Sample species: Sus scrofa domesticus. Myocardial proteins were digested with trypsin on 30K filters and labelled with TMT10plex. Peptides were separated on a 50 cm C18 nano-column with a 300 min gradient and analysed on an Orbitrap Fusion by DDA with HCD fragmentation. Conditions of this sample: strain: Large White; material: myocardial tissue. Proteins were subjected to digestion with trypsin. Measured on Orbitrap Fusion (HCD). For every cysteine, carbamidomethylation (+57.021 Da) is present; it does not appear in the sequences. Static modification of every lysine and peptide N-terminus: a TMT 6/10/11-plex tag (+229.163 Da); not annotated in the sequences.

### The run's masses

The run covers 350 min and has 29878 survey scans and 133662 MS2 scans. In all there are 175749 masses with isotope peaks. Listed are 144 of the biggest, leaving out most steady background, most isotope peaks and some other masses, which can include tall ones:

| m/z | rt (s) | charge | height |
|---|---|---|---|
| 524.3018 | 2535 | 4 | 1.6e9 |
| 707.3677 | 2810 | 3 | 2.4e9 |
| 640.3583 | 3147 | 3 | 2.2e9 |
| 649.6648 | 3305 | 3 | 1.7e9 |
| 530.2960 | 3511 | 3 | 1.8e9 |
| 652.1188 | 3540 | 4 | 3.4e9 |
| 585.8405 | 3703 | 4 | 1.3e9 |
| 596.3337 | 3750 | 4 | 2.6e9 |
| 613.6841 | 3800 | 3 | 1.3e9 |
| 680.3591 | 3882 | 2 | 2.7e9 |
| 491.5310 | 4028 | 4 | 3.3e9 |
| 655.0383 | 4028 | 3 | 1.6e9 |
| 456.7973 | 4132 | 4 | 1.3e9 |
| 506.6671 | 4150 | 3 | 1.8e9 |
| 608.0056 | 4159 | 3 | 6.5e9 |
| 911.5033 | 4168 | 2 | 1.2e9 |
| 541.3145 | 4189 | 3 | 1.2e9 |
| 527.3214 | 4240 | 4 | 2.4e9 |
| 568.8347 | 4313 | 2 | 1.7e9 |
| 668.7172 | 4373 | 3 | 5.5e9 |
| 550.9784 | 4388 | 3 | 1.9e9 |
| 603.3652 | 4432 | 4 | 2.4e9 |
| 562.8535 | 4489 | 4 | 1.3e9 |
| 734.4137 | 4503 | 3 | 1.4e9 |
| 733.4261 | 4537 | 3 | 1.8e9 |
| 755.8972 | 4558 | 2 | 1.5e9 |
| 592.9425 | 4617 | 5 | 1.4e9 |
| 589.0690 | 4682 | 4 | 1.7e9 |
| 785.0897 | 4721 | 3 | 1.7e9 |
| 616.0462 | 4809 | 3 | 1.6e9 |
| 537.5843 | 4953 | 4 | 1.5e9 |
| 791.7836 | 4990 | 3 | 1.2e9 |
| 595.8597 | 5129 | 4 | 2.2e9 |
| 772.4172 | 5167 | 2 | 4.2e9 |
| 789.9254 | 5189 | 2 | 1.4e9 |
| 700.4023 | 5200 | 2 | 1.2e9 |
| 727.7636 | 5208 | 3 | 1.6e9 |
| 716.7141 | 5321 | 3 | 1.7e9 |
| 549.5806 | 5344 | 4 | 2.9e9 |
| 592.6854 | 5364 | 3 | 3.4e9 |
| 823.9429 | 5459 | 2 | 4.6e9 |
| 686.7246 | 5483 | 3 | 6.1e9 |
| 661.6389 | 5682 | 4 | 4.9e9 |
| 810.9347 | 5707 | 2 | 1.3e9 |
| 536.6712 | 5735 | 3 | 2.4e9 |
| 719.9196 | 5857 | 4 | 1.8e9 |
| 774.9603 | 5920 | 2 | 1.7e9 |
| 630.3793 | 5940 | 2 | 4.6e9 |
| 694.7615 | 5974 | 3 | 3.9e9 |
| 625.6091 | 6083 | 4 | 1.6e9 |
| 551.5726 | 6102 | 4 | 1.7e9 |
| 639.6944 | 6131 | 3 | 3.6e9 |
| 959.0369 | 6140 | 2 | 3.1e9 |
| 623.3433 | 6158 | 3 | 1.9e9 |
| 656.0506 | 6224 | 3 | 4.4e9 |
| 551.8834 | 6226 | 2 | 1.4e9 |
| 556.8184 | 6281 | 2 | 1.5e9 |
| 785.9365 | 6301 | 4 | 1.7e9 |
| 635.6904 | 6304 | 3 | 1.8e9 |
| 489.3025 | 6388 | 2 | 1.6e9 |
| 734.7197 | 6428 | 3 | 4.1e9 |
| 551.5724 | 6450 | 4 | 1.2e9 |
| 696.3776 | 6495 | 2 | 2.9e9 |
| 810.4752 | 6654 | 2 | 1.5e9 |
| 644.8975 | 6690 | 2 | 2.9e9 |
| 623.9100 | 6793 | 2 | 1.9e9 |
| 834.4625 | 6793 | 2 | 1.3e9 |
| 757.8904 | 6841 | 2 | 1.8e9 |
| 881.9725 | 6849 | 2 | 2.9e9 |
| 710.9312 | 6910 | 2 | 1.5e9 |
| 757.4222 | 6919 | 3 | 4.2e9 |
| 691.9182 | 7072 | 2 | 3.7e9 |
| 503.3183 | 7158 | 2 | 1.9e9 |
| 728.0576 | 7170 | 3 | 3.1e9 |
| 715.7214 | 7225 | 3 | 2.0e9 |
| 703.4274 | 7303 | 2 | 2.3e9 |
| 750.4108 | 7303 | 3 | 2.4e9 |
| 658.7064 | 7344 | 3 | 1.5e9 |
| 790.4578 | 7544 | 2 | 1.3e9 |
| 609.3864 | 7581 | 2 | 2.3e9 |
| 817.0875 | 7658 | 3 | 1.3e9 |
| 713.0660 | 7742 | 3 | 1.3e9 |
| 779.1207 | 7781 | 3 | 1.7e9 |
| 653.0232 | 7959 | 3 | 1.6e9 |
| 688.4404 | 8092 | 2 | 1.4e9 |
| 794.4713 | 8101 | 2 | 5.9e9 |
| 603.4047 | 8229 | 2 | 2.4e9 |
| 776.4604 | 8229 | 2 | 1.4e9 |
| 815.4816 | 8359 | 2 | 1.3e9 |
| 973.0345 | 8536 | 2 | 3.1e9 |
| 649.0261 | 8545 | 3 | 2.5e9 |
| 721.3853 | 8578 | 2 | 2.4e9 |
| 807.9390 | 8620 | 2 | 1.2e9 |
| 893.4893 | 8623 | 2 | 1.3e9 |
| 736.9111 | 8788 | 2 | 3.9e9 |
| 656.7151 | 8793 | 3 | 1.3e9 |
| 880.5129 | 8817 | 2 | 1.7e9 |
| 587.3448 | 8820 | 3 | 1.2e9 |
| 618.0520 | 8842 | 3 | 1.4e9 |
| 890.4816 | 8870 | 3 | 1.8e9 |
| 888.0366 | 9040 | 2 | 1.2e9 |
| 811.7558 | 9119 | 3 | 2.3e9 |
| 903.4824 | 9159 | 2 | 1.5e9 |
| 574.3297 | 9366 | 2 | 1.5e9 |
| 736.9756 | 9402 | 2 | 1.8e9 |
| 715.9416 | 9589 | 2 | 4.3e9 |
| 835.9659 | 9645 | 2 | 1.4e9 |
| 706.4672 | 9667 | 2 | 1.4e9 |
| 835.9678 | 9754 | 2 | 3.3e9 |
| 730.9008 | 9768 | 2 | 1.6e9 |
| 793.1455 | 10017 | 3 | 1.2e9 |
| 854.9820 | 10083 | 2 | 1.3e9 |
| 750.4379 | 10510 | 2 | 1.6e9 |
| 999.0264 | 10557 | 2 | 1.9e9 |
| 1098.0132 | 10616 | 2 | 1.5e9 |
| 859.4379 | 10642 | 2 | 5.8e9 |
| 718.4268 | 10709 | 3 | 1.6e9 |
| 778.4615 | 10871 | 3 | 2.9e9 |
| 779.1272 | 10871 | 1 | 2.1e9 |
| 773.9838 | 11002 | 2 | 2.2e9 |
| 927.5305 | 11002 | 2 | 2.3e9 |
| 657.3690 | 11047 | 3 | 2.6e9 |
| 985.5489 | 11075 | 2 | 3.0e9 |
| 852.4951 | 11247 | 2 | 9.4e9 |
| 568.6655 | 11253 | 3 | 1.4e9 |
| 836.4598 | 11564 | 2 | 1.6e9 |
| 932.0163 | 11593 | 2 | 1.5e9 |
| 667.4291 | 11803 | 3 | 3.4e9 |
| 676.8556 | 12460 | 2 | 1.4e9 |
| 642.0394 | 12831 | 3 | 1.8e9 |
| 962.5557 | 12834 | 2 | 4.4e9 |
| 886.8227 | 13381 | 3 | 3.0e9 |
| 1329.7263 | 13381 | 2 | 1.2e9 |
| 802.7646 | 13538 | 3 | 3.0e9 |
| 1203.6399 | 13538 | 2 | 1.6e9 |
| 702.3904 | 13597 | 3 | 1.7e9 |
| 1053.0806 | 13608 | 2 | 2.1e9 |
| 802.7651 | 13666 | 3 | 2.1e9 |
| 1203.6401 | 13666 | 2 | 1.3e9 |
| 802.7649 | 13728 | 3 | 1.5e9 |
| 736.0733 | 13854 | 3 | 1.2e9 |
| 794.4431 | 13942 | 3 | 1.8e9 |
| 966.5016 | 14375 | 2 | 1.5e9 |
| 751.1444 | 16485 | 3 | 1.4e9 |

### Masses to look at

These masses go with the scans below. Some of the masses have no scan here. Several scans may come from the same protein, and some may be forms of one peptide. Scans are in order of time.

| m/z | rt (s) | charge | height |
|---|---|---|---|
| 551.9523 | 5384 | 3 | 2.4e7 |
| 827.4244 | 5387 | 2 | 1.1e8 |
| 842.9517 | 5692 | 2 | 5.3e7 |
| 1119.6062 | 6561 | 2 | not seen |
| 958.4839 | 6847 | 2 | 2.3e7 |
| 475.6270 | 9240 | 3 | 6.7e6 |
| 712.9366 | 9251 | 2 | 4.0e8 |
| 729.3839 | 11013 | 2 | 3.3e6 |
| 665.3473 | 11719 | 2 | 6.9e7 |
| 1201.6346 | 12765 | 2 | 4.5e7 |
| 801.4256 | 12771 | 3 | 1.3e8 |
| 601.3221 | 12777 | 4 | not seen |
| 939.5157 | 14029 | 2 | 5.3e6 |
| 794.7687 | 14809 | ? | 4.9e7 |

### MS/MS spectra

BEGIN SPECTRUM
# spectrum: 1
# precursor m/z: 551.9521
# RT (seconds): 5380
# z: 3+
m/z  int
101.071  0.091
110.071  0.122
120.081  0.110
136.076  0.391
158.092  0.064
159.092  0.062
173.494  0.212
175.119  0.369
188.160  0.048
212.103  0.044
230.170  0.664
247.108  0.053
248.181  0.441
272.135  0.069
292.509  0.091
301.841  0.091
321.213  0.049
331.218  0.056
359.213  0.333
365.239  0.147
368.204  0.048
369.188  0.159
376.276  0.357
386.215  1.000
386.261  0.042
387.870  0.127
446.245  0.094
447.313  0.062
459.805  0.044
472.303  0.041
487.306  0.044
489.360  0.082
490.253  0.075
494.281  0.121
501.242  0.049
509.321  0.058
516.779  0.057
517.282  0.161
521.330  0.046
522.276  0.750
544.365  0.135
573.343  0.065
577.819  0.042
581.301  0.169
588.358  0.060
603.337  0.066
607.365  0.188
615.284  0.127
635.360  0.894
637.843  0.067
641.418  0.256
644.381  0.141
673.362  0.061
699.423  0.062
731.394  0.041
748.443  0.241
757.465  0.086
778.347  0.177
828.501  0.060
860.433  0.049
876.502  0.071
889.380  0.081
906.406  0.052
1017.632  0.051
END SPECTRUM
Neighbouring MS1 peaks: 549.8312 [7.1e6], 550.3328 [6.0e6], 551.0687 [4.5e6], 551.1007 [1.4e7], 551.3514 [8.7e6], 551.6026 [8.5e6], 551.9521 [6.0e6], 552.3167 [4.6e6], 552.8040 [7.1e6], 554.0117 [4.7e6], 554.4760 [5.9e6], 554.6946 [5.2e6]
Best candidate: EYLLQYNDPNR
Estimated confidence: 0.99
Source protein: NADH dehydrogenase [ubiquinone] 1 beta subcomplex subunit 4 (NDUFB4, A0A8D1I4J9)
Ions assigned: 175.119 y1, 386.215 y3, 501.242 y4, 615.284 y5, 778.347 y6, 906.406 y7, 359.213 b1, 522.276 b2, 635.360 b3, 748.443 b4, 876.502 b5, 158.092 y1-NH3, 272.135 y2-NH3, 368.204 y3-H2O, 369.188 y3-NH3, 889.380 y7-NH3, 331.218 a1, 494.281 a2, 607.365 a3, 212.103 internal PN, 101.071 imm. Q, 136.076 imm. Y, 230.170 tag ion

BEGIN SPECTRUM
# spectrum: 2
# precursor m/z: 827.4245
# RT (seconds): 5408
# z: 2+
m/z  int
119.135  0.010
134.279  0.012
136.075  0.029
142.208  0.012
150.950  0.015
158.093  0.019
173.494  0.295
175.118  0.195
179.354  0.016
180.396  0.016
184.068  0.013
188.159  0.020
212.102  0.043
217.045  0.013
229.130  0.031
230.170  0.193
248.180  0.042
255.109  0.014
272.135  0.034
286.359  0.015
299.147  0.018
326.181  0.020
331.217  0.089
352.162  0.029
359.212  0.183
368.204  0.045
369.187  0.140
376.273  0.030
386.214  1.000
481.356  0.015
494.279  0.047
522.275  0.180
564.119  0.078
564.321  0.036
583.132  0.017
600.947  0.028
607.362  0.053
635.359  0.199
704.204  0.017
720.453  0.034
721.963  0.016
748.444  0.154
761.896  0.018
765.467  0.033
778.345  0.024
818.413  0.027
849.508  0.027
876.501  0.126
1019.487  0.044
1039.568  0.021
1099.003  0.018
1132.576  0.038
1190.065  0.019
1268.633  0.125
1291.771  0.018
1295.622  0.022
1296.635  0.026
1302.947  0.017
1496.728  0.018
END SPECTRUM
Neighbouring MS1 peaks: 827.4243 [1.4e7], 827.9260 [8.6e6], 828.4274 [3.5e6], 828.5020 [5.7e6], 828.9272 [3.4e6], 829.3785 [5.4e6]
The same neutral mass as scan 1, in a different charge state and at about the same time. Shared peaks include that scan's b1, b2, b3, b4, b5, y1, y3 and y6.
Best candidate: EYLLQYNDPNR
Estimated confidence: 0.99
Source protein: NADH dehydrogenase [ubiquinone] 1 beta subcomplex subunit 4 (NDUFB4, A0A8D1I4J9)
Ions assigned: 175.118 y1, 386.214 y3, 778.345 y6, 1019.487 y8, 1132.576 y9, 359.212 b1, 522.275 b2, 635.359 b3, 748.444 b4, 876.501 b5, 1039.568 b6, 1268.633 b8, 158.093 y1-NH3, 272.135 y2-NH3, 368.204 y3-H2O, 369.187 y3-NH3, 331.217 a1, 494.279 a2, 607.362 a3, 720.453 a4, 818.413 precursor-H2O²⁺, 212.102 internal PN, 136.075 imm. Y, 230.170 tag ion

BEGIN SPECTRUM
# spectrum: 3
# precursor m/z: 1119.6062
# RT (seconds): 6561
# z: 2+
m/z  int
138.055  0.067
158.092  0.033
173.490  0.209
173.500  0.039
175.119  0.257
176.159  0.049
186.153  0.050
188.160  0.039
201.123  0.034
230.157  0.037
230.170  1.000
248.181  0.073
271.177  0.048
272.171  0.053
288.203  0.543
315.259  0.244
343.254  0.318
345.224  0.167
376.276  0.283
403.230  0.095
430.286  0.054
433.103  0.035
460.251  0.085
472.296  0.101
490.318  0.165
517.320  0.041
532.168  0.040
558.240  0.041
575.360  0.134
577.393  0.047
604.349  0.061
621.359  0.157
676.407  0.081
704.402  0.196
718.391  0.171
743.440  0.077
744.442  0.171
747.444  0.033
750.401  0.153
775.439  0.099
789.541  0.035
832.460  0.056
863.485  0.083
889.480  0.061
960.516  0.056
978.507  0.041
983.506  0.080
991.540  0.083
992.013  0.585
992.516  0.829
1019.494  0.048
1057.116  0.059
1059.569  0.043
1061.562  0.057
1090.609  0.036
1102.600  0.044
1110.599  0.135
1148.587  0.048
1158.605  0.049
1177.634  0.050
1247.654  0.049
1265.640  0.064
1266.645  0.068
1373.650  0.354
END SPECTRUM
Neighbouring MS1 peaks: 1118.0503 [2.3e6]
Best candidate: none found

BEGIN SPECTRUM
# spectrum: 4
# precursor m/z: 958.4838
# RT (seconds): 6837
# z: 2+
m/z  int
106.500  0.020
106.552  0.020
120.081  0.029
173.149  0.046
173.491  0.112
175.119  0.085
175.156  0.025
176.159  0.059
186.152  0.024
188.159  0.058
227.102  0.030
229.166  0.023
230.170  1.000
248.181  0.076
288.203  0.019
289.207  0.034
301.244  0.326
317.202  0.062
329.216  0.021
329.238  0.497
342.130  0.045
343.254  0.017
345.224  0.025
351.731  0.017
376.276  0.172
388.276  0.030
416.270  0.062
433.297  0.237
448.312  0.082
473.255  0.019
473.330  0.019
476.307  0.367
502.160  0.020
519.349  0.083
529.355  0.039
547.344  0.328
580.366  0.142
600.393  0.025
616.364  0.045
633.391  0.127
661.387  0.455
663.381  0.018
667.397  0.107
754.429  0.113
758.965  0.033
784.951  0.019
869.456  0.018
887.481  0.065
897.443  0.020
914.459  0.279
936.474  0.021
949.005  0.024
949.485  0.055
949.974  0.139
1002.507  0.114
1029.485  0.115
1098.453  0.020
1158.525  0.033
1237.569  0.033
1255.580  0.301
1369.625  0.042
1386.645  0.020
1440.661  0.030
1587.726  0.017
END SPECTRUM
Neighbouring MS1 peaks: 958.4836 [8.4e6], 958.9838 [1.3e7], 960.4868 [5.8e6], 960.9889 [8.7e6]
Best candidate: VFANPEDCSSFGK
Estimated confidence: 0.99
Source protein: Microsomal glutathione S-transferase 1 (MGST1, P79382)
Ions assigned: 376.276 y1, 433.297 y2, 580.366 y3, 667.397 y4, 754.429 y5, 914.459 y6, 1029.485 y7, 1158.525 y8, 1255.580 y9, 1369.625 y10, 1440.661 y11, 1587.726 y12, 329.238 b1, 476.307 b2, 547.344 b3, 661.387 b4, 887.481 b6, 1002.507 b7, 416.270 y2-NH3, 1237.569 y9-H2O, 301.244 a1, 448.312 a2, 519.349 a3, 633.391 a4, 949.485 precursor-H2O²⁺, 949.974 precursor-NH3²⁺, 227.102 internal PE, 342.130 internal PED, 502.160 internal PEDC, 120.081 imm. F, 230.170 tag ion

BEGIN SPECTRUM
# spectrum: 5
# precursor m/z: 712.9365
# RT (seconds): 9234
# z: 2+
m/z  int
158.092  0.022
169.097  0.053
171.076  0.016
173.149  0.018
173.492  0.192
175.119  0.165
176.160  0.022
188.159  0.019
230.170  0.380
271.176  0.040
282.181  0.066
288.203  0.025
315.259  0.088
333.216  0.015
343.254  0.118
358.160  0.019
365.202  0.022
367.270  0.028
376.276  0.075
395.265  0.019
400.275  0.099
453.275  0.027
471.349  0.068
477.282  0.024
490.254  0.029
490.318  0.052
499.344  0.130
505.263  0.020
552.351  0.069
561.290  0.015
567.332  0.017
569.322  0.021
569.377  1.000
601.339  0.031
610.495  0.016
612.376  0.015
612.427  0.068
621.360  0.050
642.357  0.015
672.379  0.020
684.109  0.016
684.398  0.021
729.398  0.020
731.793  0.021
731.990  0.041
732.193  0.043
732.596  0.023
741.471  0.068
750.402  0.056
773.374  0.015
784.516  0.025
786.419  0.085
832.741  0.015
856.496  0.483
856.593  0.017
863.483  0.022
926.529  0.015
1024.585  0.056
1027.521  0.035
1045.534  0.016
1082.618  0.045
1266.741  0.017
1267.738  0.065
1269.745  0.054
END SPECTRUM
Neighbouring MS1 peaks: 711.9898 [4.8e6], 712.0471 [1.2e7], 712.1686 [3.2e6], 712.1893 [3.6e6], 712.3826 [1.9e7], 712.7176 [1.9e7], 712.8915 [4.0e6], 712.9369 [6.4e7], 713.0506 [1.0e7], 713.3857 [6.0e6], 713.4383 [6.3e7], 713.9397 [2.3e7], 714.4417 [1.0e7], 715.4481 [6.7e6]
Best candidate: LGVIEDPALIR
Estimated confidence: 0.99
Source protein: NADH dehydrogenase [ubiquinone] 1 beta subcomplex subunit 4 (NDUFB4, A0A8D1I4J9)
Ions assigned: 175.119 y1, 288.203 y2, 569.377 y5, 684.398 y6, 926.529 y8, 1082.618 y10, 343.254 b1, 400.275 b2, 499.344 b3, 612.427 b4, 741.471 b5, 856.496 b6, 1024.585 b8, 158.092 y1-NH3, 271.176 y2-NH3, 552.351 y5-NH3, 315.259 a1, 471.349 a3, 169.097 internal PA, 282.181 internal PAL, 358.160 internal IED, 395.265 internal PALI, 230.170 tag ion

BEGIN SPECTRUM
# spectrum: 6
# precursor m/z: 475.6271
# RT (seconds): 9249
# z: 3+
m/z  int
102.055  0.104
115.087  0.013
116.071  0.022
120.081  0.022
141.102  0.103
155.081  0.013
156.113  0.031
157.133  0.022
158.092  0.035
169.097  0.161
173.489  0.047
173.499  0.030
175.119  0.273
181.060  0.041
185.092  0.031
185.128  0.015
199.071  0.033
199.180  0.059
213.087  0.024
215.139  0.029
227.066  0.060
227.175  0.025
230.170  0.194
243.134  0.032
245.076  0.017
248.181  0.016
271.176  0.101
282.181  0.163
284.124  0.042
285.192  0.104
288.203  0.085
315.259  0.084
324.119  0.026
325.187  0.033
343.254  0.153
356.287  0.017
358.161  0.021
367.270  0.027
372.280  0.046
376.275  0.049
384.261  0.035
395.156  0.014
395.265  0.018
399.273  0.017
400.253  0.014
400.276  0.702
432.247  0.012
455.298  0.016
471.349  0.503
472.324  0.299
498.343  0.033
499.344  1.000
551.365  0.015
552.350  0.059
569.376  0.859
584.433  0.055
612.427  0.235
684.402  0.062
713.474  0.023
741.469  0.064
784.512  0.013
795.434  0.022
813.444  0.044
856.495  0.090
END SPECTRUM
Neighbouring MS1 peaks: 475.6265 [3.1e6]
Same neutral mass as scan 5, at another charge and at about the same time. The peaks in common include that scan's b3, b4, b5, b6, y1, y2, y5 and y6.
Best candidate: LGVIEDPALIR
Estimated confidence: 0.99
Source protein: NADH dehydrogenase [ubiquinone] 1 beta subcomplex subunit 4 (NDUFB4, A0A8D1I4J9)
Ions assigned: 175.119 y1, 288.203 y2, 472.324 y4, 569.376 y5, 285.192 y5²⁺, 684.402 y6, 813.444 y7, 343.254 b1, 400.276 b2, 499.344 b3, 612.427 b4, 741.469 b5, 856.495 b6, 158.092 y1-NH3, 271.176 y2-NH3, 384.261 y3-NH3, 455.298 y4-NH3, 552.350 y5-NH3, 795.434 y7-H2O, 315.259 a1, 372.280 a2, 471.349 a3, 584.433 a4, 713.474 a5, 141.102 internal PA-CO, 157.133 internal AL-CO, 169.097 internal PA, 185.092 internal DP-CO, 185.128 internal AL, 199.180 internal LI-CO, 213.087 internal DP, 215.139 internal IE-CO, 227.066 internal ED-H2O, 227.175 internal LI, 243.134 internal IE, 245.076 internal ED, 282.181 internal PAL, 284.124 internal DPA, 358.161 internal IED, 395.265 internal PALI, 102.055 imm. E, 230.170 tag ion

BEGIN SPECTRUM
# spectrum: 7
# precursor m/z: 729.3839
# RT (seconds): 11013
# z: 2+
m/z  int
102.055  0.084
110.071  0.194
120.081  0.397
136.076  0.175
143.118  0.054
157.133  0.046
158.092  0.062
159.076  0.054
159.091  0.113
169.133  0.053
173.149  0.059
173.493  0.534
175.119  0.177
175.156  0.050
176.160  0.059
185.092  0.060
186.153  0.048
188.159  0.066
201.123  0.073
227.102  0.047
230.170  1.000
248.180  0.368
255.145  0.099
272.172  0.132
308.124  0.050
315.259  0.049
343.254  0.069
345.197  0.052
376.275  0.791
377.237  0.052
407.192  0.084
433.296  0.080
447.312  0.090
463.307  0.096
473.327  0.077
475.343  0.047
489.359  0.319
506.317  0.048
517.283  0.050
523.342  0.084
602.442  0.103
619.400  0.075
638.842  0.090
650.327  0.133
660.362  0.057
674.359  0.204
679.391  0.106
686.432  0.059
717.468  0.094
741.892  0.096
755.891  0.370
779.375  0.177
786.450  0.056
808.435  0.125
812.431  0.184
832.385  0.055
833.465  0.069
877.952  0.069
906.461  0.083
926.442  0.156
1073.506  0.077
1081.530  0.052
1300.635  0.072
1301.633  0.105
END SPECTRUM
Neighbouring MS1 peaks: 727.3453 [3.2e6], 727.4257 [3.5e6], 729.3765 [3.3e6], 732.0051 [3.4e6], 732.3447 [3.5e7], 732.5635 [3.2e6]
Best candidate: FSADEFFIPR
Estimated confidence: 0.99
Source protein: Protein archease (ZBTB8OS, I3L7E1)
Ions assigned: 175.119 y1, 272.172 y2, 679.391 y5, 808.435 y6, 1081.530 y9, 377.237 b1, 650.327 b4, 779.375 b5, 926.442 b6, 1073.506 b7, 158.092 y1-NH3, 255.145 y2-NH3, 102.055 imm. E, 120.081 imm. F, 230.170 tag ion

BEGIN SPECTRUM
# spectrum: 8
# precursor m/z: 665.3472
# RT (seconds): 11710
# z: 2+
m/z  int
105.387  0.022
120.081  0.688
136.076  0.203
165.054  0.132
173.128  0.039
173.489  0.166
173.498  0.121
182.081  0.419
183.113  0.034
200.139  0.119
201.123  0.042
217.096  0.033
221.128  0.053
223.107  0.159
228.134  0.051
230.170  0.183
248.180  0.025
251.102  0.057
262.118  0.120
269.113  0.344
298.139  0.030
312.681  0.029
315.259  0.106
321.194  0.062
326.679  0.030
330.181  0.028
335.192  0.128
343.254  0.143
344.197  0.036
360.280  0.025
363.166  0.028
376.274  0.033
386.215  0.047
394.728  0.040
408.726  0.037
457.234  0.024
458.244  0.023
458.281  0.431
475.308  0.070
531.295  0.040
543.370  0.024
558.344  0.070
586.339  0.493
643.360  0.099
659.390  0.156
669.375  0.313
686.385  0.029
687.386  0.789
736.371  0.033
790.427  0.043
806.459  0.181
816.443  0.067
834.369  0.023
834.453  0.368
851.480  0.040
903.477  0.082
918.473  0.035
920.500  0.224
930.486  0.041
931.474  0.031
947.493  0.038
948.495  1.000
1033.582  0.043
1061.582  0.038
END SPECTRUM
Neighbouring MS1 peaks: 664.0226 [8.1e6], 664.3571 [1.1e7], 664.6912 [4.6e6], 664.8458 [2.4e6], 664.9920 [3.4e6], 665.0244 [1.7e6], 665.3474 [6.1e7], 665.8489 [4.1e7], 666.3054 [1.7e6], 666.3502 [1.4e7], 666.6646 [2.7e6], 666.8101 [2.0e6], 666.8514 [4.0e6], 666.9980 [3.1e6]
Best candidate: LDQTFNISY
Estimated confidence: 0.99
Source protein: NADH dehydrogenase [ubiquinone] 1 beta subcomplex subunit 4 (NDUFB4, A0A8D1I4J9)
Ions assigned: 182.081 y1, 269.113 y2, 343.254 b1, 458.281 b2, 586.339 b3, 687.386 b4, 834.453 b5, 948.495 b6, 1061.582 b7, 251.102 y2-H2O, 669.375 b4-H2O, 816.443 b5-H2O, 930.486 b6-H2O, 931.474 b6-NH3, 315.259 a1, 558.344 a3, 659.390 a4, 806.459 a5, 920.500 a6, 1033.582 a7, 173.128 internal IS-CO, 183.113 internal IS-H2O, 200.139 internal NI-CO, 201.123 internal IS, 228.134 internal NI, 262.118 internal FN, 363.166 internal TFN, 120.081 imm. F, 136.076 imm. Y, 230.170 tag ion

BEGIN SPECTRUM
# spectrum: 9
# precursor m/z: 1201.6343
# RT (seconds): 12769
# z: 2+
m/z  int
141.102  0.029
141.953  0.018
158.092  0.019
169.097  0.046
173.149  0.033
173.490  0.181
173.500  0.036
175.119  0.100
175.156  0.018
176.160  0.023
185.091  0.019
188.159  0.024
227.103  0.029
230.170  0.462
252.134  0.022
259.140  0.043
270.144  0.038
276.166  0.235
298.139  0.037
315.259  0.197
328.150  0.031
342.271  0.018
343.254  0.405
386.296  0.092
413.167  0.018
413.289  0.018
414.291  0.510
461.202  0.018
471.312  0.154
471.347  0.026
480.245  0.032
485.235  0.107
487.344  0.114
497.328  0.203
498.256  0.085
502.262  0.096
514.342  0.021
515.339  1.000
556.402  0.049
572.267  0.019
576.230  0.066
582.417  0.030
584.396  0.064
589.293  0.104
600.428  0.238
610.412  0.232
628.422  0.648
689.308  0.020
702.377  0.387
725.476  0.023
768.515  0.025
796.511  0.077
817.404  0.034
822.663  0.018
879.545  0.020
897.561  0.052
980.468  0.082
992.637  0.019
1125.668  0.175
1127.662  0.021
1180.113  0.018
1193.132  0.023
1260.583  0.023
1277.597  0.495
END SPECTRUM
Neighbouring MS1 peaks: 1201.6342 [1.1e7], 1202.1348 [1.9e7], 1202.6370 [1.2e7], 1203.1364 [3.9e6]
Best candidate: LATLPATLDPAEYDISPETR
Estimated confidence: 0.99
Source protein: NADH dehydrogenase [ubiquinone] 1 beta subcomplex subunit 4 (NDUFB4, A0A8D1I4J9)
Ions assigned: 175.119 y1, 276.166 y2, 502.262 y4, 589.293 y5, 702.377 y6, 817.404 y7, 980.468 y8, 1277.597 y11, 343.254 b1, 414.291 b2, 515.339 b3, 628.422 b4, 725.476 b5, 796.511 b6, 897.561 b7, 1125.668 b9, 158.092 y1-NH3, 259.140 y2-NH3, 485.235 y4-NH3, 572.267 y5-NH3, 1260.583 y11-NH3, 497.328 b3-H2O, 610.412 b4-H2O, 879.545 b7-H2O, 992.637 b8-H2O, 315.259 a1, 386.296 a2, 487.344 a3, 600.428 a4, 768.515 a6, 1193.132 precursor-NH3²⁺, 141.102 internal PA-CO, 169.097 internal PA, 185.091 internal SP, 227.103 internal PE, 252.134 internal PAT-H2O, 270.144 internal PAT, 298.139 internal PAE, 328.150 internal PET, 413.167 internal DPAE, 461.202 internal PAEY, 498.256 internal PATLD, 576.230 internal PAEYD, 689.308 internal PAEYDI, 230.170 tag ion

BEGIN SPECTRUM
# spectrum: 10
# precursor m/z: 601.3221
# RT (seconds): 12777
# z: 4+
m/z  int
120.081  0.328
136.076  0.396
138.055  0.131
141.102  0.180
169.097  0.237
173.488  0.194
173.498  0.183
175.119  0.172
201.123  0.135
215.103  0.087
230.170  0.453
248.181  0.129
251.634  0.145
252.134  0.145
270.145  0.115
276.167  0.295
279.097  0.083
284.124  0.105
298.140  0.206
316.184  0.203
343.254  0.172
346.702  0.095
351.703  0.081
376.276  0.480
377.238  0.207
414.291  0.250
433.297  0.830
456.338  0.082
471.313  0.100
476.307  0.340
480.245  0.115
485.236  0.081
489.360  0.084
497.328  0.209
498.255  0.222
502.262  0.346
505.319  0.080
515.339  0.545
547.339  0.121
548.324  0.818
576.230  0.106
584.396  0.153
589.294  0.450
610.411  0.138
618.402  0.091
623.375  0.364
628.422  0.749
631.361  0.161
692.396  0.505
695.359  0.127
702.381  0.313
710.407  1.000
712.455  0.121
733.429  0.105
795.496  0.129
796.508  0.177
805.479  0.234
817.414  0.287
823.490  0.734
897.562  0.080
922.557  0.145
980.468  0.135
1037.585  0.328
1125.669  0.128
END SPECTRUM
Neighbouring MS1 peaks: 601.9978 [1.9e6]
The same neutral mass as scan 9, in a different charge state and at about the same time. Shared peaks include that scan's b7, b9, y1, y2, y4, y5, y6 and y8.
Best candidate: LATLPATLDPAEYDISPETR
Estimated confidence: 0.99
Source protein: NADH dehydrogenase [ubiquinone] 1 beta subcomplex subunit 4 (NDUFB4, A0A8D1I4J9)
Ions assigned: 175.119 y1, 276.167 y2, 502.262 y4, 251.634 y4²⁺, 589.294 y5, 702.381 y6, 980.468 y8, 343.254 b1, 414.291 b2, 515.339 b3, 628.422 b4, 796.508 b6, 897.562 b7, 1125.669 b9, 485.236 y4-NH3, 497.328 b3-H2O, 610.411 b4-H2O, 252.134 internal PAT-H2O, 270.145 internal PAT, 284.124 internal DPA, 298.140 internal PAE, 498.255 internal PATLD, 576.230 internal PAEYD, 136.076 imm. Y, 230.170 tag ion

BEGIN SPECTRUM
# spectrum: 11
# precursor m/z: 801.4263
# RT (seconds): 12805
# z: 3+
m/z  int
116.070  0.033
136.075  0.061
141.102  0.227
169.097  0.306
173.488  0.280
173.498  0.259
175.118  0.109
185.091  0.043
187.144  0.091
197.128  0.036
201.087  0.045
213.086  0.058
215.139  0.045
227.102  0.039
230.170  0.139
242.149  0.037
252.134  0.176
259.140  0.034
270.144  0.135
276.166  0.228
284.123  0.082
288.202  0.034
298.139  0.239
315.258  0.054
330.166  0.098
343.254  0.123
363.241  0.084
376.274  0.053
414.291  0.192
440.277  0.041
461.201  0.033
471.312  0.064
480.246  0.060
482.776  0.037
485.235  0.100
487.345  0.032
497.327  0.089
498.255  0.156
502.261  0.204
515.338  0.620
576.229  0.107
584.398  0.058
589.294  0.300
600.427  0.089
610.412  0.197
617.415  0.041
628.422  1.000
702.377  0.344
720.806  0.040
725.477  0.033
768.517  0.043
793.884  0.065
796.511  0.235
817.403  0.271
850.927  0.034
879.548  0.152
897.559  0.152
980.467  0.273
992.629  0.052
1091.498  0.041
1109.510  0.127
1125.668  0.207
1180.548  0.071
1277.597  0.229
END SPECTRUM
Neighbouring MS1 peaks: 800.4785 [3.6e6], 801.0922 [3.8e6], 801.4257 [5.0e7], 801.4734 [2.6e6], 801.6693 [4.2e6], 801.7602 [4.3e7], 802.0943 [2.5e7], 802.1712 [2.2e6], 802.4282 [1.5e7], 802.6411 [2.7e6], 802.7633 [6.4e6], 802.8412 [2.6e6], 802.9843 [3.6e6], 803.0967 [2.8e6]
Same neutral mass as scan 10, in a different charge state and at about the same time. The peaks in common include scan 10's b7, b9, y1, y2, y4, y5, y6 and y8.
Best candidate: LATLPATLDPAEYDISPETR
Estimated confidence: 0.99
Source protein: NADH dehydrogenase [ubiquinone] 1 beta subcomplex subunit 4 (NDUFB4, A0A8D1I4J9)
Ions assigned: 175.118 y1, 276.166 y2, 502.261 y4, 589.294 y5, 702.377 y6, 817.403 y7, 980.467 y8, 1109.510 y9, 1180.548 y10, 1277.597 y11, 343.254 b1, 414.291 b2, 515.338 b3, 628.422 b4, 725.477 b5, 796.511 b6, 897.559 b7, 1125.668 b9, 259.140 y2-NH3, 485.235 y4-NH3, 1091.498 y9-H2O, 497.327 b3-H2O, 610.412 b4-H2O, 879.548 b7-H2O, 992.629 b8-H2O, 315.258 a1, 487.345 a3, 600.427 a4, 768.517 a6, 141.102 internal PA-CO, 169.097 internal PA, 185.091 internal SP, 187.144 internal TL-CO, 197.128 internal TL-H2O, 201.087 internal AE, 213.086 internal DP, 215.139 internal TL, 227.102 internal PE, 252.134 internal PAT-H2O, 270.144 internal PAT, 284.123 internal DPA, 298.139 internal PAE, 330.166 internal TLD, 461.201 internal PAEY, 498.255 internal PATLD, 576.229 internal PAEYD, 136.075 imm. Y, 230.170 tag ion

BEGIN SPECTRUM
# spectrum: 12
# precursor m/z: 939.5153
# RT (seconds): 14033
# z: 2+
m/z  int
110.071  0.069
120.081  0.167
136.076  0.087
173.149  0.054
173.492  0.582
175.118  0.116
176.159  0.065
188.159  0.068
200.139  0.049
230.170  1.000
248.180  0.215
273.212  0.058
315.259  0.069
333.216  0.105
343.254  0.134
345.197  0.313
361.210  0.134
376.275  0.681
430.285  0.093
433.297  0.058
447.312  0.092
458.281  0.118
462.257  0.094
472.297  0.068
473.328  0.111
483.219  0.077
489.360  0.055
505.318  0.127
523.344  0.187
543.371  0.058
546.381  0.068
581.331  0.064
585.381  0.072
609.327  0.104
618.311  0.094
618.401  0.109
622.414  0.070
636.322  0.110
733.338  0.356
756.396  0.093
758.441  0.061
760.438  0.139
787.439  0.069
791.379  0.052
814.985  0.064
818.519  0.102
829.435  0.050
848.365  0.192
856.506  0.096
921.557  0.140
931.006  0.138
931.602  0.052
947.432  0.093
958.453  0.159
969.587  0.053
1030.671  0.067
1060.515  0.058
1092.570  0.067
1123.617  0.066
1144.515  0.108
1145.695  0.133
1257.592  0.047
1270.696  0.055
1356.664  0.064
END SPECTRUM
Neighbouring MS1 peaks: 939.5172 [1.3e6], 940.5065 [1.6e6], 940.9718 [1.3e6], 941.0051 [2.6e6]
Best candidate: DICN[Deamidated]DVLSLLEK
Estimated confidence: 0.99
Source protein: Tyrosine 3-monooxygenase/tryptophan 5-monooxygenase activation protein zeta (YWHAZ, A0A8D0K004)
Ions assigned: 376.275 y1, 505.318 y2, 618.401 y3, 818.519 y5, 931.602 y6, 1030.671 y7, 1145.695 y8, 345.197 b1, 458.281 b2, 618.311 b3, 733.338 b4, 848.365 b5, 947.432 b6, 1060.515 b7, 430.285 a2, 931.006 precursor-NH3²⁺, 230.170 tag ion

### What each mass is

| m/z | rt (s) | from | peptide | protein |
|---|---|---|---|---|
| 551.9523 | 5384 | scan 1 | EYLLQYNDPNR | NDUFB4 |
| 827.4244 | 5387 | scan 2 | EYLLQYNDPNR | NDUFB4 |
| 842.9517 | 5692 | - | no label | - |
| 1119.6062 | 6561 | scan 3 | no label | - |
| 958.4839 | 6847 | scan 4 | VFANPEDCSSFGK | MGST1 |
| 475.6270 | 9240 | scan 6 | LGVIEDPALIR | NDUFB4 |
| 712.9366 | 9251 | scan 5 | LGVIEDPALIR | NDUFB4 |
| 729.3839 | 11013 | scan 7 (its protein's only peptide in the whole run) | FSADEFFIPR | ZBTB8OS (rests on one peptide) |
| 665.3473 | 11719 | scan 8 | LDQTFNISY | NDUFB4 |
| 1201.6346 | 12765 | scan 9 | LATLPATLDPAEYDISPETR | NDUFB4 |
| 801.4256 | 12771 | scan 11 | LATLPATLDPAEYDISPETR | NDUFB4 |
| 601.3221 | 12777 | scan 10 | LATLPATLDPAEYDISPETR | NDUFB4 |
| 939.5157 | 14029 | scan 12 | DICN[Deamidated]DVLSLLEK | YWHAZ |
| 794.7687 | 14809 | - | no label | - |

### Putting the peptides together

- Scans 1, 2, 5, 6, 8, 9, 10 and 11: 4 peptides of NADH dehydrogenase [ubiquinone] 1 beta subcomplex subunit 4 (NDUFB4, A0A8D1I4J9). These scans cover residues 11-30, 46-67 and 121-129 of its 129 residues.